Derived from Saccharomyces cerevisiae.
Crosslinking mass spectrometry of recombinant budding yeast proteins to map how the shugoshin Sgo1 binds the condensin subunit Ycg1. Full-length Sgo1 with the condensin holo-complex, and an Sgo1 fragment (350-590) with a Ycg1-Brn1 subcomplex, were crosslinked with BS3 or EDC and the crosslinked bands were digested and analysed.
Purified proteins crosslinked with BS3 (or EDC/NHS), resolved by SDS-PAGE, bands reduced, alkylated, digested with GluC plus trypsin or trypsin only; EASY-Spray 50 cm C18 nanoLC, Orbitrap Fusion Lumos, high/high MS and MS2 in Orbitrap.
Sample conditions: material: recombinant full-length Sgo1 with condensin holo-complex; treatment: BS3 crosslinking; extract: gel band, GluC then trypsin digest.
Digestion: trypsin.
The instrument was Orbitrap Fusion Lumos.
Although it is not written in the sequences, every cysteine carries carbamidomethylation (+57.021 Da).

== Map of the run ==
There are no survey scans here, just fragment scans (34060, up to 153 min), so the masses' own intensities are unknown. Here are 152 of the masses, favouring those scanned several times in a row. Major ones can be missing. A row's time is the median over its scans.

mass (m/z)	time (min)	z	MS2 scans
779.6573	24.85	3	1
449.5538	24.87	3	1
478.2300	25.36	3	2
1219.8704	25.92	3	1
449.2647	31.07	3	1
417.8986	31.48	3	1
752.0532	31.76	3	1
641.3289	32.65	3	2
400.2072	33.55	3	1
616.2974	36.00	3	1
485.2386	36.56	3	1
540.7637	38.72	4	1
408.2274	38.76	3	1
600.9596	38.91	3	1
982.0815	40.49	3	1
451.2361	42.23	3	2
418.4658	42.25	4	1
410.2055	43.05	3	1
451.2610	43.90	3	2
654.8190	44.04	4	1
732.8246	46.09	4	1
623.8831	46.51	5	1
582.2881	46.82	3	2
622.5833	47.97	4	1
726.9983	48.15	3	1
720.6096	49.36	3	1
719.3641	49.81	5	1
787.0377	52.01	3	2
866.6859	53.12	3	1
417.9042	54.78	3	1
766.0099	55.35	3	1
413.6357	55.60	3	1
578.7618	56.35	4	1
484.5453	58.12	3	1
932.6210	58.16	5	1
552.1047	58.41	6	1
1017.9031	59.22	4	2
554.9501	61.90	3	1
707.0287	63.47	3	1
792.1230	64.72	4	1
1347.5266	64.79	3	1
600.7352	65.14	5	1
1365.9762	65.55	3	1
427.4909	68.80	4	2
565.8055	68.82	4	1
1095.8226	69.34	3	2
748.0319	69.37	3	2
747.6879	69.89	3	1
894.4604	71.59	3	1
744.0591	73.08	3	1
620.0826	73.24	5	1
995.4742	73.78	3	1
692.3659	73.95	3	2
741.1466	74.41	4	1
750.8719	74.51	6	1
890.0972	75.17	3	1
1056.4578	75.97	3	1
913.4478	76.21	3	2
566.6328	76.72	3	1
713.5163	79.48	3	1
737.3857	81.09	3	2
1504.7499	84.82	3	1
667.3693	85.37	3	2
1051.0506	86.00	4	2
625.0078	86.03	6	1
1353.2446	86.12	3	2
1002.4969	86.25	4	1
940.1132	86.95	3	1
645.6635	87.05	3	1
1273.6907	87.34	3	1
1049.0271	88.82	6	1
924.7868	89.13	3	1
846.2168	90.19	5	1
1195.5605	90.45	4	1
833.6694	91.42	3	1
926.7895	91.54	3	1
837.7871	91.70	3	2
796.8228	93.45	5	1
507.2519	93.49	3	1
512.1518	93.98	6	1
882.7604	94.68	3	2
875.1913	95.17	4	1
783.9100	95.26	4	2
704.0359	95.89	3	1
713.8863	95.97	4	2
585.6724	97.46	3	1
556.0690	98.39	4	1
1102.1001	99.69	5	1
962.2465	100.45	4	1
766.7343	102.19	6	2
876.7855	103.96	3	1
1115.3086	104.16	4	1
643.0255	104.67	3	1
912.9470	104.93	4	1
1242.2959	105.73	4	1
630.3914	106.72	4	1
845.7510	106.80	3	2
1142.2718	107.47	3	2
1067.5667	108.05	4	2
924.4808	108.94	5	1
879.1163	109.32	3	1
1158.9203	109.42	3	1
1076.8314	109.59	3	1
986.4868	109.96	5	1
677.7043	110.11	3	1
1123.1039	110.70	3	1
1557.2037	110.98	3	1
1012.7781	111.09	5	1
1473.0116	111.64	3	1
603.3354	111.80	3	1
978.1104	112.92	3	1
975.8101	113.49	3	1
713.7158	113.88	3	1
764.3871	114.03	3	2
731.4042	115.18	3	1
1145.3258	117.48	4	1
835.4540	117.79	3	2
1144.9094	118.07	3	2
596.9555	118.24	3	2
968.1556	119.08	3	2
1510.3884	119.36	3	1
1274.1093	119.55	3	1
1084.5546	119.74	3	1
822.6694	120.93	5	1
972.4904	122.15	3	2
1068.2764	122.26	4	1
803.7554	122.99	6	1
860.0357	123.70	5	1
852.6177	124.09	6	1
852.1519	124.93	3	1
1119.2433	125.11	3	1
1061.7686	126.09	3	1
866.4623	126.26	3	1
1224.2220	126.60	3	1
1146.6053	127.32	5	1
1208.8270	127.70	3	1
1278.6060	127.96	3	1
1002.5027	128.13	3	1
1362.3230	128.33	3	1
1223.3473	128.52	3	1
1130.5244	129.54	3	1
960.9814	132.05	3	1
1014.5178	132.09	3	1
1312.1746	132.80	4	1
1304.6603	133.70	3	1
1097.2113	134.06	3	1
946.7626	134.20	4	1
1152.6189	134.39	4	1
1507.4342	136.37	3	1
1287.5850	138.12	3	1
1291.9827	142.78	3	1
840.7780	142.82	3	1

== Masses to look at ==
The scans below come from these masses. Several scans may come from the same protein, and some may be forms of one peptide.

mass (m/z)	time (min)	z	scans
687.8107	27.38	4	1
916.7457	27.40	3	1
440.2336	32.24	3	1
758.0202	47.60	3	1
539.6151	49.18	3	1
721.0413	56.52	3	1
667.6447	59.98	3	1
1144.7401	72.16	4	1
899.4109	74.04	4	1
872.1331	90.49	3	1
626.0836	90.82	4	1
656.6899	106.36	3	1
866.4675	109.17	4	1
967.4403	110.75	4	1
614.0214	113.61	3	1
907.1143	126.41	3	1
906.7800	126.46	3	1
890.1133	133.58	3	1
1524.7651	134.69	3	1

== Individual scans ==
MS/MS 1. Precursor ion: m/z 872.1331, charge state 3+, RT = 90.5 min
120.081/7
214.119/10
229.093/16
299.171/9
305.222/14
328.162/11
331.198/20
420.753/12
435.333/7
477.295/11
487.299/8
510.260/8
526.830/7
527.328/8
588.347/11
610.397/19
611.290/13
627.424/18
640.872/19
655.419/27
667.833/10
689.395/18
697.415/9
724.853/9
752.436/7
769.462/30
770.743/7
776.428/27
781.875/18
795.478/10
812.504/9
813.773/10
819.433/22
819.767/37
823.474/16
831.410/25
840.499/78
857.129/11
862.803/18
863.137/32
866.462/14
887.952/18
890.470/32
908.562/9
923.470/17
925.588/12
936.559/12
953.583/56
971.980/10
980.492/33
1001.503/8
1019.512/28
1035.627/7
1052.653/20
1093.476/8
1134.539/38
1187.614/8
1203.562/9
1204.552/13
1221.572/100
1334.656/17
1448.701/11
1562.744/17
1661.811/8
Peptide call: no peptide assigned

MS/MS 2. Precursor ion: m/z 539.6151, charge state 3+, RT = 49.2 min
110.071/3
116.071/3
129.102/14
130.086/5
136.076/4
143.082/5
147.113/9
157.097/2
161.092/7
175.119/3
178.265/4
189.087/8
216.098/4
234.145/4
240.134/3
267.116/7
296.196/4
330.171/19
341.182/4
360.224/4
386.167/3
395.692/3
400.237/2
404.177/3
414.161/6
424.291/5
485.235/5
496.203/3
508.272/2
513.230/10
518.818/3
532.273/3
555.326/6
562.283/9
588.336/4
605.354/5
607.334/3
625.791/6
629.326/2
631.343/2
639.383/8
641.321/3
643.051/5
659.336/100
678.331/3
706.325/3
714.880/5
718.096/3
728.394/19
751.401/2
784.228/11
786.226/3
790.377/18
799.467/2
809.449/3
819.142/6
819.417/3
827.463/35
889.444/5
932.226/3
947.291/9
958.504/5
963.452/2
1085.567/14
Peptide call: STSQKPVVMPSDNVK
How sure: 99%
Peaks accounted for:
| m/z | ion |
|---|---|
| 129.102 | y1-18 |
| 130.086 | y1-17 |
| 147.113 | y1 |
| 161.092 | a2 |
| 189.087 | b2 |
| 216.098 | internal SQ |
| 296.196 | internal PVV |
| 330.171 | y6^2 |
| 360.224 | y3 |
| 386.167 | b4-18 |
| 395.692 | y7^2 |
| 404.177 | b4 |
| 414.161 | internal PSDN |
| 424.291 | internal KPVV |
| 513.230 | internal PSDNV |
| 532.273 | b5 |
| 562.283 | y5 |
| 607.334 | y11^2 |
| 629.326 | b6 |
| 641.321 | y6-18 |
| 659.336 | y6 |
| 714.880 | y13^2 |
| 728.394 | b7 |
| 790.377 | y7 |
| 799.467 | a8 |
| 809.449 | b8-18 |
| 827.463 | b8 |
| 889.444 | y8 |
| 958.504 | b9 |
| 1085.567 | y10 |

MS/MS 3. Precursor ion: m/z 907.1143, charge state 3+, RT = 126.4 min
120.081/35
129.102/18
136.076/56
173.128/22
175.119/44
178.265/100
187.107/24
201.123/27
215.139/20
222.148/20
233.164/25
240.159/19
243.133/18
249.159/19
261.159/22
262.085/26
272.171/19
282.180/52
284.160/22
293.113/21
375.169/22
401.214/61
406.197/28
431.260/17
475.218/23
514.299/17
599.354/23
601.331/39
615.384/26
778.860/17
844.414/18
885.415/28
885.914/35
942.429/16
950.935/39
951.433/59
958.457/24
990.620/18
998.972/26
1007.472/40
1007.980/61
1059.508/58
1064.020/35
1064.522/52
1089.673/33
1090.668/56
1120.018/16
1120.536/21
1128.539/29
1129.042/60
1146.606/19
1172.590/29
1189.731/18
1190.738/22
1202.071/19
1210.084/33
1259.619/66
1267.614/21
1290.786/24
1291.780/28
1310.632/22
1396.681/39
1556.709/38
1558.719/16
Peptide call: VSLYELLMNVCHSLTNNESLPER as its M+1 isotope
How sure: 99%
Peaks accounted for:
| m/z | ion |
|---|---|
| 136.076 | Imm-Y |
| 173.128 | internal SL-28 |
| 175.119 | y1 |
| 187.107 | b2 |
| 201.123 | internal SL |
| 215.139 | internal LT |
| 243.133 | internal EL |
| 282.180 | b3-18 |
| 293.113 | internal YE |
| 401.214 | y3 |
| 406.197 | internal LYE |
| 514.299 | y4 |
| 601.331 | y5 |
| 778.860 | y13^2 |
| 844.414 | y7 |
| 885.415 | y15^2 |
| 885.914 | y15^2 M+1 |
| 942.429 | y16-17^2 |
| 950.935 | y16^2 |
| 951.433 | y16^2 M+1 |
| 958.457 | y8 |
| 998.972 | y17-17^2 |
| 1007.472 | y17^2 |
| 1007.980 | y17^2 M+1 |
| 1059.508 | y9 |
| 1064.020 | y18^2 |
| 1064.522 | y18^2 M+1 |
| 1120.018 | y19-17^2 |
| 1128.539 | y19^2 |
| 1129.042 | y19^2 M+1 |
| 1172.590 | y10 |
| 1259.619 | y11 |
| 1396.681 | y12 |
| 1556.709 | y13 |

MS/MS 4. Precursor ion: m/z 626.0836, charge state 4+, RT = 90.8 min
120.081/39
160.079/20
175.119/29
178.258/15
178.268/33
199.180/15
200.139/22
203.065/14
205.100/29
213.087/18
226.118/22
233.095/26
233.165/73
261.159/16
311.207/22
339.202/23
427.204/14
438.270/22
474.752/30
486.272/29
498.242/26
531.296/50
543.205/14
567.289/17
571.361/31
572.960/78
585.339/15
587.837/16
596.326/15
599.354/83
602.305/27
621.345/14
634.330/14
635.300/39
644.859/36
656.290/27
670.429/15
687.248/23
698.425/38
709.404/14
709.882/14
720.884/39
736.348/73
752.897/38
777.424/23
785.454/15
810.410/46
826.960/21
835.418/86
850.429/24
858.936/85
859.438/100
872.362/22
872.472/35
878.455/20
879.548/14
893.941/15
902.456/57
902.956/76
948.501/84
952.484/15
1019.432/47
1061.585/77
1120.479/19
Peptide call: FIGPALVSPDSENIIIVTHAHDR
How sure: 99%
Peaks accounted for:
| m/z | ion |
|---|---|
| 120.081 | Imm-F |
| 175.119 | y1 |
| 203.065 | internal DS |
| 205.100 | y3-18^2 |
| 213.087 | internal PD |
| 226.118 | internal GPA |
| 233.165 | a2 |
| 261.159 | b2 |
| 339.202 | internal IGPA |
| 427.204 | y3 |
| 474.752 | y8^2 |
| 486.272 | b5 |
| 498.242 | y4 |
| 531.296 | y9^2 |
| 543.205 | internal PDSEN |
| 571.361 | a6 |
| 572.960 | y15^3 |
| 587.837 | y10^2 |
| 599.354 | b6 |
| 635.300 | y5 |
| 644.859 | y11^2 |
| 656.290 | internal PDSENI |
| 670.429 | a7 |
| 698.425 | b7 |
| 736.348 | y6 |
| 752.897 | y13^2 |
| 785.454 | b8 |
| 810.410 | y14^2 |
| 835.418 | y7 |
| 850.429 | y15-17^2 |
| 858.936 | y15^2 |
| 859.438 | y15^2 M+1 |
| 893.941 | y16-17^2 |
| 902.456 | y16^2 |
| 902.956 | y16^2 M+1 |
| 948.501 | y8 |
| 1061.585 | y9 |

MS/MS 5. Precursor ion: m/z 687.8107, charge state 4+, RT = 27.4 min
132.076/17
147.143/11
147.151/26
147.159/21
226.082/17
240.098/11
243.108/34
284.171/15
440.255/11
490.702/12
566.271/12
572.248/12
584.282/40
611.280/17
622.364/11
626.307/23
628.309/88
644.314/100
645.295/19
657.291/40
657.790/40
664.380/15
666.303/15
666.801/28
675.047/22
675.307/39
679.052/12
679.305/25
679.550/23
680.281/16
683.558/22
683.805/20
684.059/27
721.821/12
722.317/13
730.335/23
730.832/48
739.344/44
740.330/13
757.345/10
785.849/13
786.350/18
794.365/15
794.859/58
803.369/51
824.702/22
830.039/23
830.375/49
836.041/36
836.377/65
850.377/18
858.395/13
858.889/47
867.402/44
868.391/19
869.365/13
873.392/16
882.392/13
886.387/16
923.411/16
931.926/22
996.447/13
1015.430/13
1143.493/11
Peptide call: NQEKEQEEQQQQEGHNNKEEHK
How sure: 90%
Peaks accounted for:
| m/z | ion |
|---|---|
| 226.082 | b2-17 |
| 243.108 | b2 |
| 284.171 | y2 |
| 572.248 | b9^2 |
| 611.280 | y10^2 |
| 666.303 | y11-18^2 |
| 666.801 | y11-17^2 |
| 675.307 | y11^2 |
| 683.558 | precursor-17^4 |
| 683.805 | precursor-17^4 M+1 |
| 684.059 | precursor-17^4 M+2 |
| 730.335 | y12-18^2 |
| 730.832 | y12-17^2 |
| 739.344 | y12^2 |
| 757.345 | b6 |
| 794.365 | y13-18^2 |
| 794.859 | y13-17^2 |
| 803.369 | y13^2 |
| 836.041 | y20^3 |
| 836.377 | y20^3 M+1 |
| 858.395 | y14-18^2 |
| 858.889 | y14-17^2 |
| 867.402 | y14^2 |
| 869.365 | b7-17 |
| 886.387 | b7 |
| 923.411 | y15-17^2 |
| 931.926 | y15^2 |
| 996.447 | y16^2 |
| 1015.430 | b8 |
| 1143.493 | b9 |

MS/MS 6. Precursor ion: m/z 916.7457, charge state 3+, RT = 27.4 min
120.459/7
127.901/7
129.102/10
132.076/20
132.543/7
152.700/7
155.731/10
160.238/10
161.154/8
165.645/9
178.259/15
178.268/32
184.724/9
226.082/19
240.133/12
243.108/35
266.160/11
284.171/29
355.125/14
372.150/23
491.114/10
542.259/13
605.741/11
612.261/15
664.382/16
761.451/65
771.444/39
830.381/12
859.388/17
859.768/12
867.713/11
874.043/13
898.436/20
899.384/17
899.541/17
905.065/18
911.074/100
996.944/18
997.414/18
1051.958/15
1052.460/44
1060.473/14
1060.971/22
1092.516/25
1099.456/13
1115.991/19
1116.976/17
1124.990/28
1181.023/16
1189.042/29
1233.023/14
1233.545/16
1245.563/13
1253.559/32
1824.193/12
Peptide call: NQEKEQEEQQQQEGHNNKEEHK
How sure: 90%
Peaks accounted for:
| m/z | ion |
|---|---|
| 129.102 | y1-18 |
| 226.082 | b2-17 |
| 243.108 | b2 |
| 266.160 | y2-18 |
| 284.171 | y2 |
| 355.125 | b3-17 |
| 372.150 | b3 |
| 542.259 | y4 |
| 612.261 | b5-17 |
| 898.436 | y7 |
| 911.074 | precursor-17^3 |
| 997.414 | b8-18 |
| 1051.958 | y17-17^2 |
| 1060.473 | y17^2 |
| 1060.971 | y17^2 M+1 |
| 1092.516 | y9 |
| 1115.991 | y18-18^2 |
| 1124.990 | y18^2 |
| 1189.042 | y19^2 |
| 1233.023 | b20^2 |
| 1253.559 | y20^2 |

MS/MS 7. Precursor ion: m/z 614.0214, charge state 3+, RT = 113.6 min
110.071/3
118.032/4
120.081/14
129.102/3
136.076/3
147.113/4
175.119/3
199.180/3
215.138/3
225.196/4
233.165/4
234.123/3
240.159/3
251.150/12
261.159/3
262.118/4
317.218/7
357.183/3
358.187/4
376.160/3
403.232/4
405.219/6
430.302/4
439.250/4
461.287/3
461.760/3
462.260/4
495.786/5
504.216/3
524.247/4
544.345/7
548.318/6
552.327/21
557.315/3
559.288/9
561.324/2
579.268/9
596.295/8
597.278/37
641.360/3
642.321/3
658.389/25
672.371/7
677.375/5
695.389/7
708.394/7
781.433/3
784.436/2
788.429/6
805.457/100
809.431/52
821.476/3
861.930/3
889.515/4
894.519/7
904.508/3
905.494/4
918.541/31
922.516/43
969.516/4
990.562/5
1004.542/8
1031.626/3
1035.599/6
Peptide call: LHPLSFNLLFNNLGLK
How sure: 99%
Peaks accounted for:
| m/z | ion |
|---|---|
| 110.071 | Imm-H |
| 120.081 | Imm-F |
| 129.102 | y1-18 |
| 147.113 | y1 |
| 233.165 | internal LF-28 |
| 234.123 | internal FN-28 |
| 251.150 | b2 |
| 261.159 | internal LF |
| 262.118 | internal FN |
| 317.218 | y3 |
| 376.160 | internal FNN |
| 403.232 | y7^2 |
| 405.219 | b7^2 |
| 430.302 | y4 |
| 461.287 | b4 |
| 461.760 | b8^2 |
| 462.260 | b8^2 M+1 |
| 544.345 | y5 |
| 548.318 | b5 |
| 559.288 | internal PLSFN |
| 641.360 | y6-17 |
| 658.389 | y6 |
| 672.371 | internal PLSFNL |
| 677.375 | b6-18 |
| 695.389 | b6 |
| 781.433 | a7 |
| 788.429 | y7-17 |
| 805.457 | y7 |
| 809.431 | b7 |
| 894.519 | a8 |
| 904.508 | b8-18 |
| 905.494 | b8-17 |
| 918.541 | y8 |
| 922.516 | b8 |
| 1031.626 | y9 |
| 1035.599 | b9 |

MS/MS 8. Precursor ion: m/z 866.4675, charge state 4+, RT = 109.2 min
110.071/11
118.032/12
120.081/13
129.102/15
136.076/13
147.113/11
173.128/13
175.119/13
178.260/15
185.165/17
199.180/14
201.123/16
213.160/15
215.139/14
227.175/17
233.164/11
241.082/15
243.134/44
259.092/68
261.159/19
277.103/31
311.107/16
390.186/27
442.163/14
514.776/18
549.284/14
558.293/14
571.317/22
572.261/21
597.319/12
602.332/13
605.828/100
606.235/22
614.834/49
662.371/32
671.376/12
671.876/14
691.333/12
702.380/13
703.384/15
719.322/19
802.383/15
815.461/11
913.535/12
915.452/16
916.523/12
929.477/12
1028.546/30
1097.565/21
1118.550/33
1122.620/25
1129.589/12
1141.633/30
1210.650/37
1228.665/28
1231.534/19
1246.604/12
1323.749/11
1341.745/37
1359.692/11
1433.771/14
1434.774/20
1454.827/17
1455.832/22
Peptide call: unknown

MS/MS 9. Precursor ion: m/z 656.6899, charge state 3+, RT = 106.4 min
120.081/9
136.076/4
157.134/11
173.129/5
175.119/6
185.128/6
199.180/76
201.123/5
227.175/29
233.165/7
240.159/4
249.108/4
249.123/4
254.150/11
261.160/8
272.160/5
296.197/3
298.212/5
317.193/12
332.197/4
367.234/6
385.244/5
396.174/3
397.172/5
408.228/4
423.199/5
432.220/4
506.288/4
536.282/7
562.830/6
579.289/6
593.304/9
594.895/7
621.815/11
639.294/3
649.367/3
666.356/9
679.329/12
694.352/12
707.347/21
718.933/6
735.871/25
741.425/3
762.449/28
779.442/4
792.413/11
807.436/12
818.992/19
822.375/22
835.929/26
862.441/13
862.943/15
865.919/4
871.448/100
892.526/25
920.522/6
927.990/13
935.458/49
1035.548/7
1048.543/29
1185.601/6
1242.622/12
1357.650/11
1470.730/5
Peptide call: IIASILDGHILDQFDAAR
How sure: 99%
Peaks accounted for:
| m/z | ion |
|---|---|
| 120.081 | Imm-F |
| 157.134 | internal IA-28 |
| 173.129 | internal SI-28 |
| 175.119 | y1 |
| 185.128 | internal IA |
| 199.180 | a2 |
| 201.123 | internal SI |
| 227.175 | b2 |
| 254.150 | internal IAS-18 |
| 272.160 | internal IAS |
| 298.212 | b3 |
| 317.193 | y3 |
| 367.234 | b4-18 |
| 385.244 | b4 |
| 423.199 | internal LDGH |
| 432.220 | y4 |
| 579.289 | y5 |
| 593.304 | y10^2 |
| 621.815 | y11^2 |
| 679.329 | y12^2 |
| 707.347 | y6 |
| 735.871 | y13^2 |
| 792.413 | y14^2 |
| 822.375 | y7 |
| 835.929 | y15^2 |
| 862.441 | y16-18^2 |
| 862.943 | y16-18^2 M+1 |
| 871.448 | y16^2 |
| 892.526 | a9 |
| 920.522 | b9 |
| 927.990 | y17^2 |
| 935.458 | y8 |
| 1048.543 | y9 |
| 1185.601 | y10 |
| 1242.622 | y11 |
| 1357.650 | y12 |
| 1470.730 | y13 |

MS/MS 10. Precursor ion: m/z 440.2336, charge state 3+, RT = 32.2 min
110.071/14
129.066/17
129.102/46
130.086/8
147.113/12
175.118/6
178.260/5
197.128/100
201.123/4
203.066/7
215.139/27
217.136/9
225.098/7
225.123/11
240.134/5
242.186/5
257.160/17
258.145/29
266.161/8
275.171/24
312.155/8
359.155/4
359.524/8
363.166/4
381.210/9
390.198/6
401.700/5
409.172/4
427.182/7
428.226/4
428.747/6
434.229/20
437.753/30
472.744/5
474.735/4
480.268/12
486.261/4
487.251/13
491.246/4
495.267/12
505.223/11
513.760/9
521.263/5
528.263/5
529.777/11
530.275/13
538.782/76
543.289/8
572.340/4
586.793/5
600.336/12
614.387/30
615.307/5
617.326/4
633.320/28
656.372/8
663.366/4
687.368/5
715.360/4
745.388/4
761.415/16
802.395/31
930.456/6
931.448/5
Peptide call: EISDIKKDDQK
How sure: 99%
Peaks accounted for:
| m/z | ion |
|---|---|
| 129.102 | y1-18 |
| 130.086 | y1-17 |
| 147.113 | y1 |
| 201.123 | internal IS |
| 203.066 | internal SD |
| 215.139 | a2 |
| 225.123 | b2-18 |
| 242.186 | internal IK |
| 257.160 | y2-18 |
| 258.145 | y2-17 |
| 275.171 | y2 |
| 312.155 | b3-18 |
| 359.155 | internal KDD |
| 359.524 | y9^3 |
| 381.210 | y6^2 |
| 390.198 | y3 |
| 427.182 | b4-18 |
| 428.747 | y7-18^2 |
| 434.229 | precursor-18^3 |
| 437.753 | y7^2 |
| 486.261 | y8-18^2 |
| 487.251 | internal KKDD |
| 495.267 | y8^2 |
| 505.223 | y4 |
| 513.760 | b9-18^2 |
| 529.777 | y9-18^2 |
| 530.275 | y9-17^2 |
| 538.782 | y9^2 |
| 586.793 | b10^2 |
| 615.307 | y5-18 |
| 633.320 | y5 |
| 761.415 | y6 |

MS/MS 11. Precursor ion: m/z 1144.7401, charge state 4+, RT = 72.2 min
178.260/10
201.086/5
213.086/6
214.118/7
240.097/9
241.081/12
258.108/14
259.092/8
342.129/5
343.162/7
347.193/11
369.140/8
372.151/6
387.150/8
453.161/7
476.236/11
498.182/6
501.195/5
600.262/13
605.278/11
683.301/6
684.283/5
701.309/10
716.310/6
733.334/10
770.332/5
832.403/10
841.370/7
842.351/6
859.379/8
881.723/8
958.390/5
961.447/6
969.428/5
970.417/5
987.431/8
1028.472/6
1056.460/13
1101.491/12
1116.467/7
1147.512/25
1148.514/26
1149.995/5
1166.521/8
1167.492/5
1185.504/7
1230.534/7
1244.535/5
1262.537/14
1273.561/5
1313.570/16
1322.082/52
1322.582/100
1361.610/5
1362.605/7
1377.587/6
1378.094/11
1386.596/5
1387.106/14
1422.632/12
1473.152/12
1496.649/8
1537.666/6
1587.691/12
Peptide call: VNEQETSAQEQEEETAEPSEEN[Deamidated]EDRVPEVDGEEVQEEAEK
How sure: 90%
Peaks accounted for:
| m/z | ion |
|---|---|
| 201.086 | internal AE |
| 214.118 | b2 |
| 240.097 | internal EQ-18 |
| 241.081 | internal EE-18 |
| 258.108 | internal EQ |
| 259.092 | internal EE |
| 343.162 | b3 |
| 347.193 | y3 |
| 369.140 | internal EQE-18 |
| 372.151 | internal NEQ |
| 387.150 | internal EQE |
| 476.236 | y4 |
| 501.195 | internal NEQE |
| 600.262 | b5 |
| 605.278 | y5 |
| 683.301 | b6-18 |
| 684.283 | b6-17 |
| 701.309 | b6 |
| 716.310 | y6-17 |
| 733.334 | y6 |
| 770.332 | b7-18 |
| 832.403 | y7 |
| 841.370 | b8-18 |
| 842.351 | b8-17 |
| 859.379 | b8 |
| 961.447 | y8 |
| 969.428 | b9-18 |
| 970.417 | b9-17 |
| 987.431 | b9 |
| 1101.491 | y19^2 |
| 1116.467 | b10 |
| 1147.512 | y10 |
| 1148.514 | y10 M+1 |
| 1230.534 | y21^2 |
| 1244.535 | b11 |
| 1262.537 | y11 |
| 1313.570 | y23-18^2 |
| 1322.582 | y23^2 |
| 1361.610 | y12 |
| 1362.605 | y12 M+1 |
| 1378.094 | y24-18^2 |
| 1387.106 | y24^2 |
| 1422.632 | y25^2 |
| 1473.152 | y26^2 |
| 1537.666 | y27^2 |
| 1587.691 | y14 |

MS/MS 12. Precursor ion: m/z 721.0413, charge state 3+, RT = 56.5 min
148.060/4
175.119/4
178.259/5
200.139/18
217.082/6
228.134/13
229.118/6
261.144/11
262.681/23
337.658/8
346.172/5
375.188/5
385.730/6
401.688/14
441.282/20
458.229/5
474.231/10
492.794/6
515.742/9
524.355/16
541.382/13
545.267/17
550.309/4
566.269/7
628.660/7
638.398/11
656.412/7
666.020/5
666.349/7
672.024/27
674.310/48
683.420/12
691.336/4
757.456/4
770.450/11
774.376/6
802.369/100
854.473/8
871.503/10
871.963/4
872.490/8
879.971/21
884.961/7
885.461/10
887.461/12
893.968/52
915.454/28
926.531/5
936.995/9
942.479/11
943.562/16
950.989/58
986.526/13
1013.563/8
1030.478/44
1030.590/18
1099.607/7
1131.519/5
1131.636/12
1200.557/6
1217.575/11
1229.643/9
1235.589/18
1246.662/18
Peptide call: none found

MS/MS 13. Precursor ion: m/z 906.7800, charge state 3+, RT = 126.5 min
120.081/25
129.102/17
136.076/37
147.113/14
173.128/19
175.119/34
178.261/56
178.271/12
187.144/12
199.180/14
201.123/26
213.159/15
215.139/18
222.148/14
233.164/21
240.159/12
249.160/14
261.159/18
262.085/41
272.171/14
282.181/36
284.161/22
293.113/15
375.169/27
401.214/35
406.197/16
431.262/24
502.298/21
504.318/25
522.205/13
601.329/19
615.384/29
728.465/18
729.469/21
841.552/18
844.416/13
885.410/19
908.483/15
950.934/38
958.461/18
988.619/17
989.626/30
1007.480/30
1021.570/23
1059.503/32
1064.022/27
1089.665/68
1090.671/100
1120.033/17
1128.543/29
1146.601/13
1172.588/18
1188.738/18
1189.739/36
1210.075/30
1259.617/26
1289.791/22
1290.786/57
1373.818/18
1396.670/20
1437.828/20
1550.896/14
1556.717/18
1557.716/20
Peptide call: VSLYELLMNVCHSLTNNESLPER
How sure: 99%
Peaks accounted for:
| m/z | ion |
|---|---|
| 136.076 | Imm-Y |
| 175.119 | y1 |
| 282.181 | b3-18 |
| 401.214 | y3 |
| 406.197 | internal LYE |
| 601.329 | y5 |
| 844.416 | y7 |
| 885.410 | y15^2 |
| 950.934 | y16^2 |
| 958.461 | y8 |
| 1007.480 | y17^2 |
| 1059.503 | y9 |
| 1064.022 | y18^2 |
| 1120.033 | y19-17^2 |
| 1128.543 | y19^2 |
| 1172.588 | y10 |
| 1210.075 | y20^2 |
| 1259.617 | y11 |
| 1396.670 | y12 |
| 1556.717 | y13 |
| 1557.716 | y13 M+1 |

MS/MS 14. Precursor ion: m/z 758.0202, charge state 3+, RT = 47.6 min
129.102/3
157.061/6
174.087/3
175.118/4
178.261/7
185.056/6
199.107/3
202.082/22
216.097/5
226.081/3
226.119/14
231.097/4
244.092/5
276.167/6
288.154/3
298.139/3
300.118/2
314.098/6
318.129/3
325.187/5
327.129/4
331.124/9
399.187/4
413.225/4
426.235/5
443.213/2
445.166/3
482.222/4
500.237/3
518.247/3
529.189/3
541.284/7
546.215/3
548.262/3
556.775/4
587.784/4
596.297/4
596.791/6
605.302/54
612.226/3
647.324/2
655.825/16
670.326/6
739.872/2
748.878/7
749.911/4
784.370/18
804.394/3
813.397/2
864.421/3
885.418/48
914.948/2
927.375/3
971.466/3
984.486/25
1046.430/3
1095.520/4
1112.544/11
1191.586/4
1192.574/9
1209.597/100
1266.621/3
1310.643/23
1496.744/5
Peptide call: SNENTTESVTPQVTNEQHTR
How sure: 99%
Peaks accounted for:
| m/z | ion |
|---|---|
| 174.087 | a2 |
| 175.118 | y1 |
| 185.056 | b2-17 |
| 199.107 | internal TP |
| 202.082 | b2 |
| 216.097 | internal NT |
| 226.081 | internal NE-18 |
| 226.119 | internal PQ |
| 231.097 | internal TE |
| 244.092 | internal NE |
| 276.167 | y2 |
| 288.154 | internal SVT |
| 300.118 | internal TES-18 |
| 314.098 | b3-17 |
| 318.129 | internal TES |
| 325.187 | internal PQV |
| 331.124 | b3 |
| 413.225 | y3 |
| 426.235 | internal VTPQ |
| 443.213 | y7^2 |
| 445.166 | b4 |
| 529.189 | b5-17 |
| 541.284 | y4 |
| 546.215 | b5 |
| 548.262 | y9-17^2 |
| 556.775 | y9^2 |
| 596.297 | y10-18^2 |
| 596.791 | y10-17^2 |
| 605.302 | y10^2 |
| 655.825 | y11^2 |
| 670.326 | y5 |
| 739.872 | y13-18^2 |
| 748.878 | y13^2 |
| 784.370 | y6 |
| 804.394 | y14-18^2 |
| 813.397 | y14^2 |
| 885.418 | y7 |
| 971.466 | y17^2 |
| 984.486 | y8 |
| 1046.430 | b10-17 |
| 1095.520 | y9-17 |
| 1112.544 | y9 |
| 1191.586 | y10-18 |
| 1192.574 | y10-17 |
| 1209.597 | y10 |
| 1310.643 | y11 |
| 1496.744 | y13 |

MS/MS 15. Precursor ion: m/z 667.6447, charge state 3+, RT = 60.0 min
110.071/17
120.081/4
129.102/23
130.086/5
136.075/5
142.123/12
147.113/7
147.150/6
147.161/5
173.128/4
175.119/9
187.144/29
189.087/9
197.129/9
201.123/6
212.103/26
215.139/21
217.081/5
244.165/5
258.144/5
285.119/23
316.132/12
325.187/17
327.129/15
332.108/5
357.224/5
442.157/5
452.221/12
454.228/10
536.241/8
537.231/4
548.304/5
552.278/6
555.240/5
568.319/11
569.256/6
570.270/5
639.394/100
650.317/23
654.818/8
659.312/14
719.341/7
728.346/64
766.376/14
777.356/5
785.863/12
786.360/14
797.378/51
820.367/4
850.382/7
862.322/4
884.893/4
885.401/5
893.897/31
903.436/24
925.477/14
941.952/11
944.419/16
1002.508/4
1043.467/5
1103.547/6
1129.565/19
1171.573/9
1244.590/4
Peptide call: ITSEDPNDGFKPSGGTLHE
How sure: 99%
Peaks accounted for:
| m/z | ion |
|---|---|
| 110.071 | Imm-H |
| 120.081 | Imm-F |
| 187.144 | a2 |
| 189.087 | internal TS |
| 197.129 | b2-18 |
| 212.103 | internal PN |
| 215.139 | b2 |
| 217.081 | internal SE |
| 285.119 | y2 |
| 327.129 | internal DPN |
| 332.108 | internal SED |
| 442.157 | internal DPND |
| 659.312 | internal PNDGFK |
| 719.341 | y14-18^2 |
| 728.346 | y14^2 |
| 785.863 | y15^2 |
| 786.360 | y15^2 M+1 |
| 797.378 | y8 |
| 850.382 | y16^2 |
| 884.893 | y17-18^2 |
| 885.401 | y17-18^2 M+1 |
| 893.897 | y17^2 |
| 925.477 | y9 |
| 944.419 | y18^2 |
| 1129.565 | y11 |
| 1244.590 | y12 |

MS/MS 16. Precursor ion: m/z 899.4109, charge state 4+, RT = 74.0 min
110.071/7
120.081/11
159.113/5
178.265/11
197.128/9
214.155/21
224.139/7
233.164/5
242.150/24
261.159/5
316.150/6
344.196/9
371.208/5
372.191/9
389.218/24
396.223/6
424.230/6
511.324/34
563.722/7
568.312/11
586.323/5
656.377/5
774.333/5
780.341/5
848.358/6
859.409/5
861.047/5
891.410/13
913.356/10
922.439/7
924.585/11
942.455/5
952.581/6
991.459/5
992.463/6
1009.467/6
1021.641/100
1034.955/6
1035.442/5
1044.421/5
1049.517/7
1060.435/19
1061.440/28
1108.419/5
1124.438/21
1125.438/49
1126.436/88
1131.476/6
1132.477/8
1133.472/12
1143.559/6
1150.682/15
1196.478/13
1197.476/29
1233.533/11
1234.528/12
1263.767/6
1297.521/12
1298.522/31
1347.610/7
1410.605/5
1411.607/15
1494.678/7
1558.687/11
Peptide call: QLALDEHDSHSAILEQPSHSTN[Deamidated]CSSSNIAAMNK as its M+1 isotope
How sure: 25%
Other contenders: QLALDEHDSHSAILEQPSHSTNCSSSN[Deamidated]IAAMNK as its M+1 isotope, 15%; another sequence or form, 60%
Peaks accounted for, taking the likeliest candidate:
| m/z | ion |
|---|---|
| 110.071 | Imm-H |
| 214.155 | a2 |
| 224.139 | b2-18 |
| 242.150 | b2 |
| 261.159 | y2 |
| 891.410 | y25^3 |
| 922.439 | b8 |
| 991.459 | b9-18 |
| 992.463 | b9-18 M+1 |
| 1009.467 | b9 |
| 1233.533 | b11 |
| 1234.528 | b11 M+1 |

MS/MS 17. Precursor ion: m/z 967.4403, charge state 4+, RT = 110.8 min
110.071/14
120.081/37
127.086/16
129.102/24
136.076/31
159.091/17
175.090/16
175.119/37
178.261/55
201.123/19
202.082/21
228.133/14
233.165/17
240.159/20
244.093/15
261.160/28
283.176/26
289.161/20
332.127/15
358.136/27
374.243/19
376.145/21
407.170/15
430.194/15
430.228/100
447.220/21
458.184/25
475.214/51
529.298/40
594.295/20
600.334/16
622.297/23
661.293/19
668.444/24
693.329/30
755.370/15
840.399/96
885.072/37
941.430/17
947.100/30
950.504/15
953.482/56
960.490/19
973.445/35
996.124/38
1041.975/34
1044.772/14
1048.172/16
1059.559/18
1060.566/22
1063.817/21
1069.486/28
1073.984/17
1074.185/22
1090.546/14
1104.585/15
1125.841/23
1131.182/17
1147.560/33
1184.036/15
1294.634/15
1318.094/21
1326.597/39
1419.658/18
Peptide call: SSSNVWGYFSVGNNGNIHSFSDSQFGHIFAFGENR as its M+1 isotope
How sure: 99%
Peaks accounted for:
| m/z | ion |
|---|---|
| 110.071 | Imm-H |
| 120.081 | Imm-F |
| 136.076 | Imm-Y |
| 159.091 | Imm-W |
| 175.119 | y1 |
| 202.082 | internal SN |
| 228.133 | internal NI |
| 233.165 | internal IF-28 |
| 244.093 | b3-18 |
| 261.160 | internal IF |
| 289.161 | y2 |
| 358.136 | b4-18 |
| 376.145 | b4 |
| 407.170 | internal WGY |
| 447.220 | a5 |
| 458.184 | b5-17 |
| 475.214 | b5 |
| 622.297 | y5 |
| 661.293 | b6 |
| 693.329 | y6 |
| 755.370 | y13^2 |
| 840.399 | y7 |
| 953.482 | y8 |
| 973.445 | y17^2 |
| 1041.975 | y18^2 |
| 1069.486 | b20-17^2 |
| 1090.546 | y9 |
| 1131.182 | b31^3 |
| 1147.560 | y10 |
| 1184.036 | y21^2 |
| 1294.634 | y11 |
| 1318.094 | y24-17^2 |
| 1326.597 | y24^2 |
| 1419.658 | y26^2 |

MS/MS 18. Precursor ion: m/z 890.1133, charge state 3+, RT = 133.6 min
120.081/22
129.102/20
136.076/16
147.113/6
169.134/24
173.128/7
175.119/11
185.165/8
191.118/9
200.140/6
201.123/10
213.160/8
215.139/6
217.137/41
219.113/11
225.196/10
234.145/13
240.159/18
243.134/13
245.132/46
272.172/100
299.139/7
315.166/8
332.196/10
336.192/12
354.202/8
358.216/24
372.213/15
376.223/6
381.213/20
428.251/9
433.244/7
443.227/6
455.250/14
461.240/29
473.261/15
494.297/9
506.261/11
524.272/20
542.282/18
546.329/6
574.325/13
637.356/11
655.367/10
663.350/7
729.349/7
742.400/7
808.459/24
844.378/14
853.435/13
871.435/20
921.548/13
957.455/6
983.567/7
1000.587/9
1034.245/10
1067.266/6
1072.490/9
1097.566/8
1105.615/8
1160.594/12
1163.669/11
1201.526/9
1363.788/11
Peptide call: AFIEIPLSYIATFEDIDNDLDPR as its M+1 isotope
How sure: 99%
Peaks accounted for:
| m/z | ion |
|---|---|
| 120.081 | Imm-F |
| 136.076 | Imm-Y |
| 175.119 | y1 |
| 191.118 | a2 |
| 219.113 | b2 |
| 272.172 | y2 |
| 332.196 | b3 |
| 433.244 | a4 |
| 443.227 | b4-18 |
| 461.240 | b4 |
| 546.329 | a5 |
| 574.325 | b5 |
| 729.349 | y6 |
| 844.378 | y7 |
| 957.455 | y8 |
| 1072.490 | y9 |
| 1201.526 | y10 |

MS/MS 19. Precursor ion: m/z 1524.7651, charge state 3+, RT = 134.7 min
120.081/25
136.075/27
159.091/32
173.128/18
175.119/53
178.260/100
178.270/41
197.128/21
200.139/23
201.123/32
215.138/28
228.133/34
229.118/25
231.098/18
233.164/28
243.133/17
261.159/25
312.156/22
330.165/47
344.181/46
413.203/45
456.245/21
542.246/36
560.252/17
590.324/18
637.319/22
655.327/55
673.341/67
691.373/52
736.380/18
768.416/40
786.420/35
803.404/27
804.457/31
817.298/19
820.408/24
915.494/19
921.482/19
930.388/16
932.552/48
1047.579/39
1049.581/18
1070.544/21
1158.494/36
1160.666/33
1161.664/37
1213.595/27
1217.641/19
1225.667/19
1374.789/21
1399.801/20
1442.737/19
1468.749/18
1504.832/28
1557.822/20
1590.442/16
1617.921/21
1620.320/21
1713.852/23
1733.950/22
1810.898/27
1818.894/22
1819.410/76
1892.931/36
Peptide call: IDTLTELFPDWTSDDLIDIVQEYDDLETIIDKITSGAVTR as its M+3 isotope
How sure: 70%
Other contenders: IDTLTELFPDWTSDDLIDIVQ[Deamidated]EYDDLETIIDKITSGAVTR as its M+2 isotope, 20%
A deamidated peptide is hard to tell from a heavier isotope of the unmodified one.
Peaks accounted for, taking the likeliest candidate:
| m/z | ion |
|---|---|
| 120.081 | Imm-F |
| 136.075 | Imm-Y |
| 159.091 | Imm-W |
| 175.119 | y1 |
| 201.123 | a2 |
| 228.133 | internal GAV |
| 229.118 | b2 |
| 312.156 | b3-18 |
| 330.165 | b3 |
| 344.181 | internal LTE |
| 456.245 | internal DIVQ |
| 590.324 | y6 |
| 655.327 | b6-18 |
| 673.341 | b6 |
| 691.373 | y7 |
| 768.416 | b7-18 |
| 786.420 | b7 |
| 804.457 | y8 |
| 932.552 | y9 |
| 1047.579 | y10 |
| 1160.666 | y11 |
| 1161.664 | y11 M+1 |
| 1374.789 | y13 |
| 1818.894 | y32^2 |
| 1819.410 | y32^2 M+1 |

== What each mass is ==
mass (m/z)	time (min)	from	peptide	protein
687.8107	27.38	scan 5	NQEKEQEEQQQQEGHNNKEEHK	DEF1
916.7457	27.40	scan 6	NQEKEQEEQQQQEGHNNKEEHK	DEF1
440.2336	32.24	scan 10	EISDIKKDDQK	DEF1
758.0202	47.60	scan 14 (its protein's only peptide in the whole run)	SNENTTESVTPQVTNEQHTR	SLM2 (rests on one peptide)
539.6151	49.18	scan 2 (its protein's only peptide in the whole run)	STSQKPVVMPSDNVK	SGN1 (rests on one peptide)
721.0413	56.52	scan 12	not assigned	-
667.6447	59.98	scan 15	ITSEDPNDGFKPSGGTLHE	ACC1
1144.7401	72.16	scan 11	VNEQETSAQEQEEETAEPSEEN[Deamidated]EDRVPEVDGEEVQEEAEK	DEF1
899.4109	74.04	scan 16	QLALDEHDSHSAILEQPSHSTN[Deamidated]CSSSNIAAMNK as its M+1 isotope (only a guess)	AMD1, if the peptide is right
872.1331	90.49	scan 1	not assigned	-
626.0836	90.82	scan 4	FIGPALVSPDSENIIIVTHAHDR	IRA1
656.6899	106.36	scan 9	IIASILDGHILDQFDAAR	IRA1
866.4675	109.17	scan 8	not assigned	-
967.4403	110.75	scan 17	SSSNVWGYFSVGNNGNIHSFSDSQFGHIFAFGENR as its M+1 isotope	ACC1
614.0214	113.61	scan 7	LHPLSFNLLFNNLGLK	IRA1
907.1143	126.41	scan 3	VSLYELLMNVCHSLTNNESLPER as its M+1 isotope	IRA1
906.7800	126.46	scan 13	VSLYELLMNVCHSLTNNESLPER	IRA1
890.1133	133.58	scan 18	AFIEIPLSYIATFEDIDNDLDPR as its M+1 isotope	IRA1
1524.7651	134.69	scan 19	IDTLTELFPDWTSDDLIDIVQEYDDLETIIDKITSGAVTR as its M+3 isotope (uncertain)	DEF1

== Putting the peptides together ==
- Scans 3, 4, 7, 9, 13 and 18: 5 peptides of Inhibitory regulator protein IRA1 (IRA1, P18963). These scans cover residues 830-847, 1096-1118, 1394-1409, 1861-1883 and 2599-2621 of its 3092 residues.
- Scans 5, 6, 10, 11 and 19: 4 peptides of RNA polymerase II degradation factor 1 (DEF1, P35732). These scans cover residues 26-65, 197-218, 271-281 and 289-328 of its 738 residues.
- Scans 15 and 17: 2 peptides of Acetyl-CoA carboxylase (ACC1, Q00955). These scans cover residues 459-477 and 482-516 of its 2233 residues.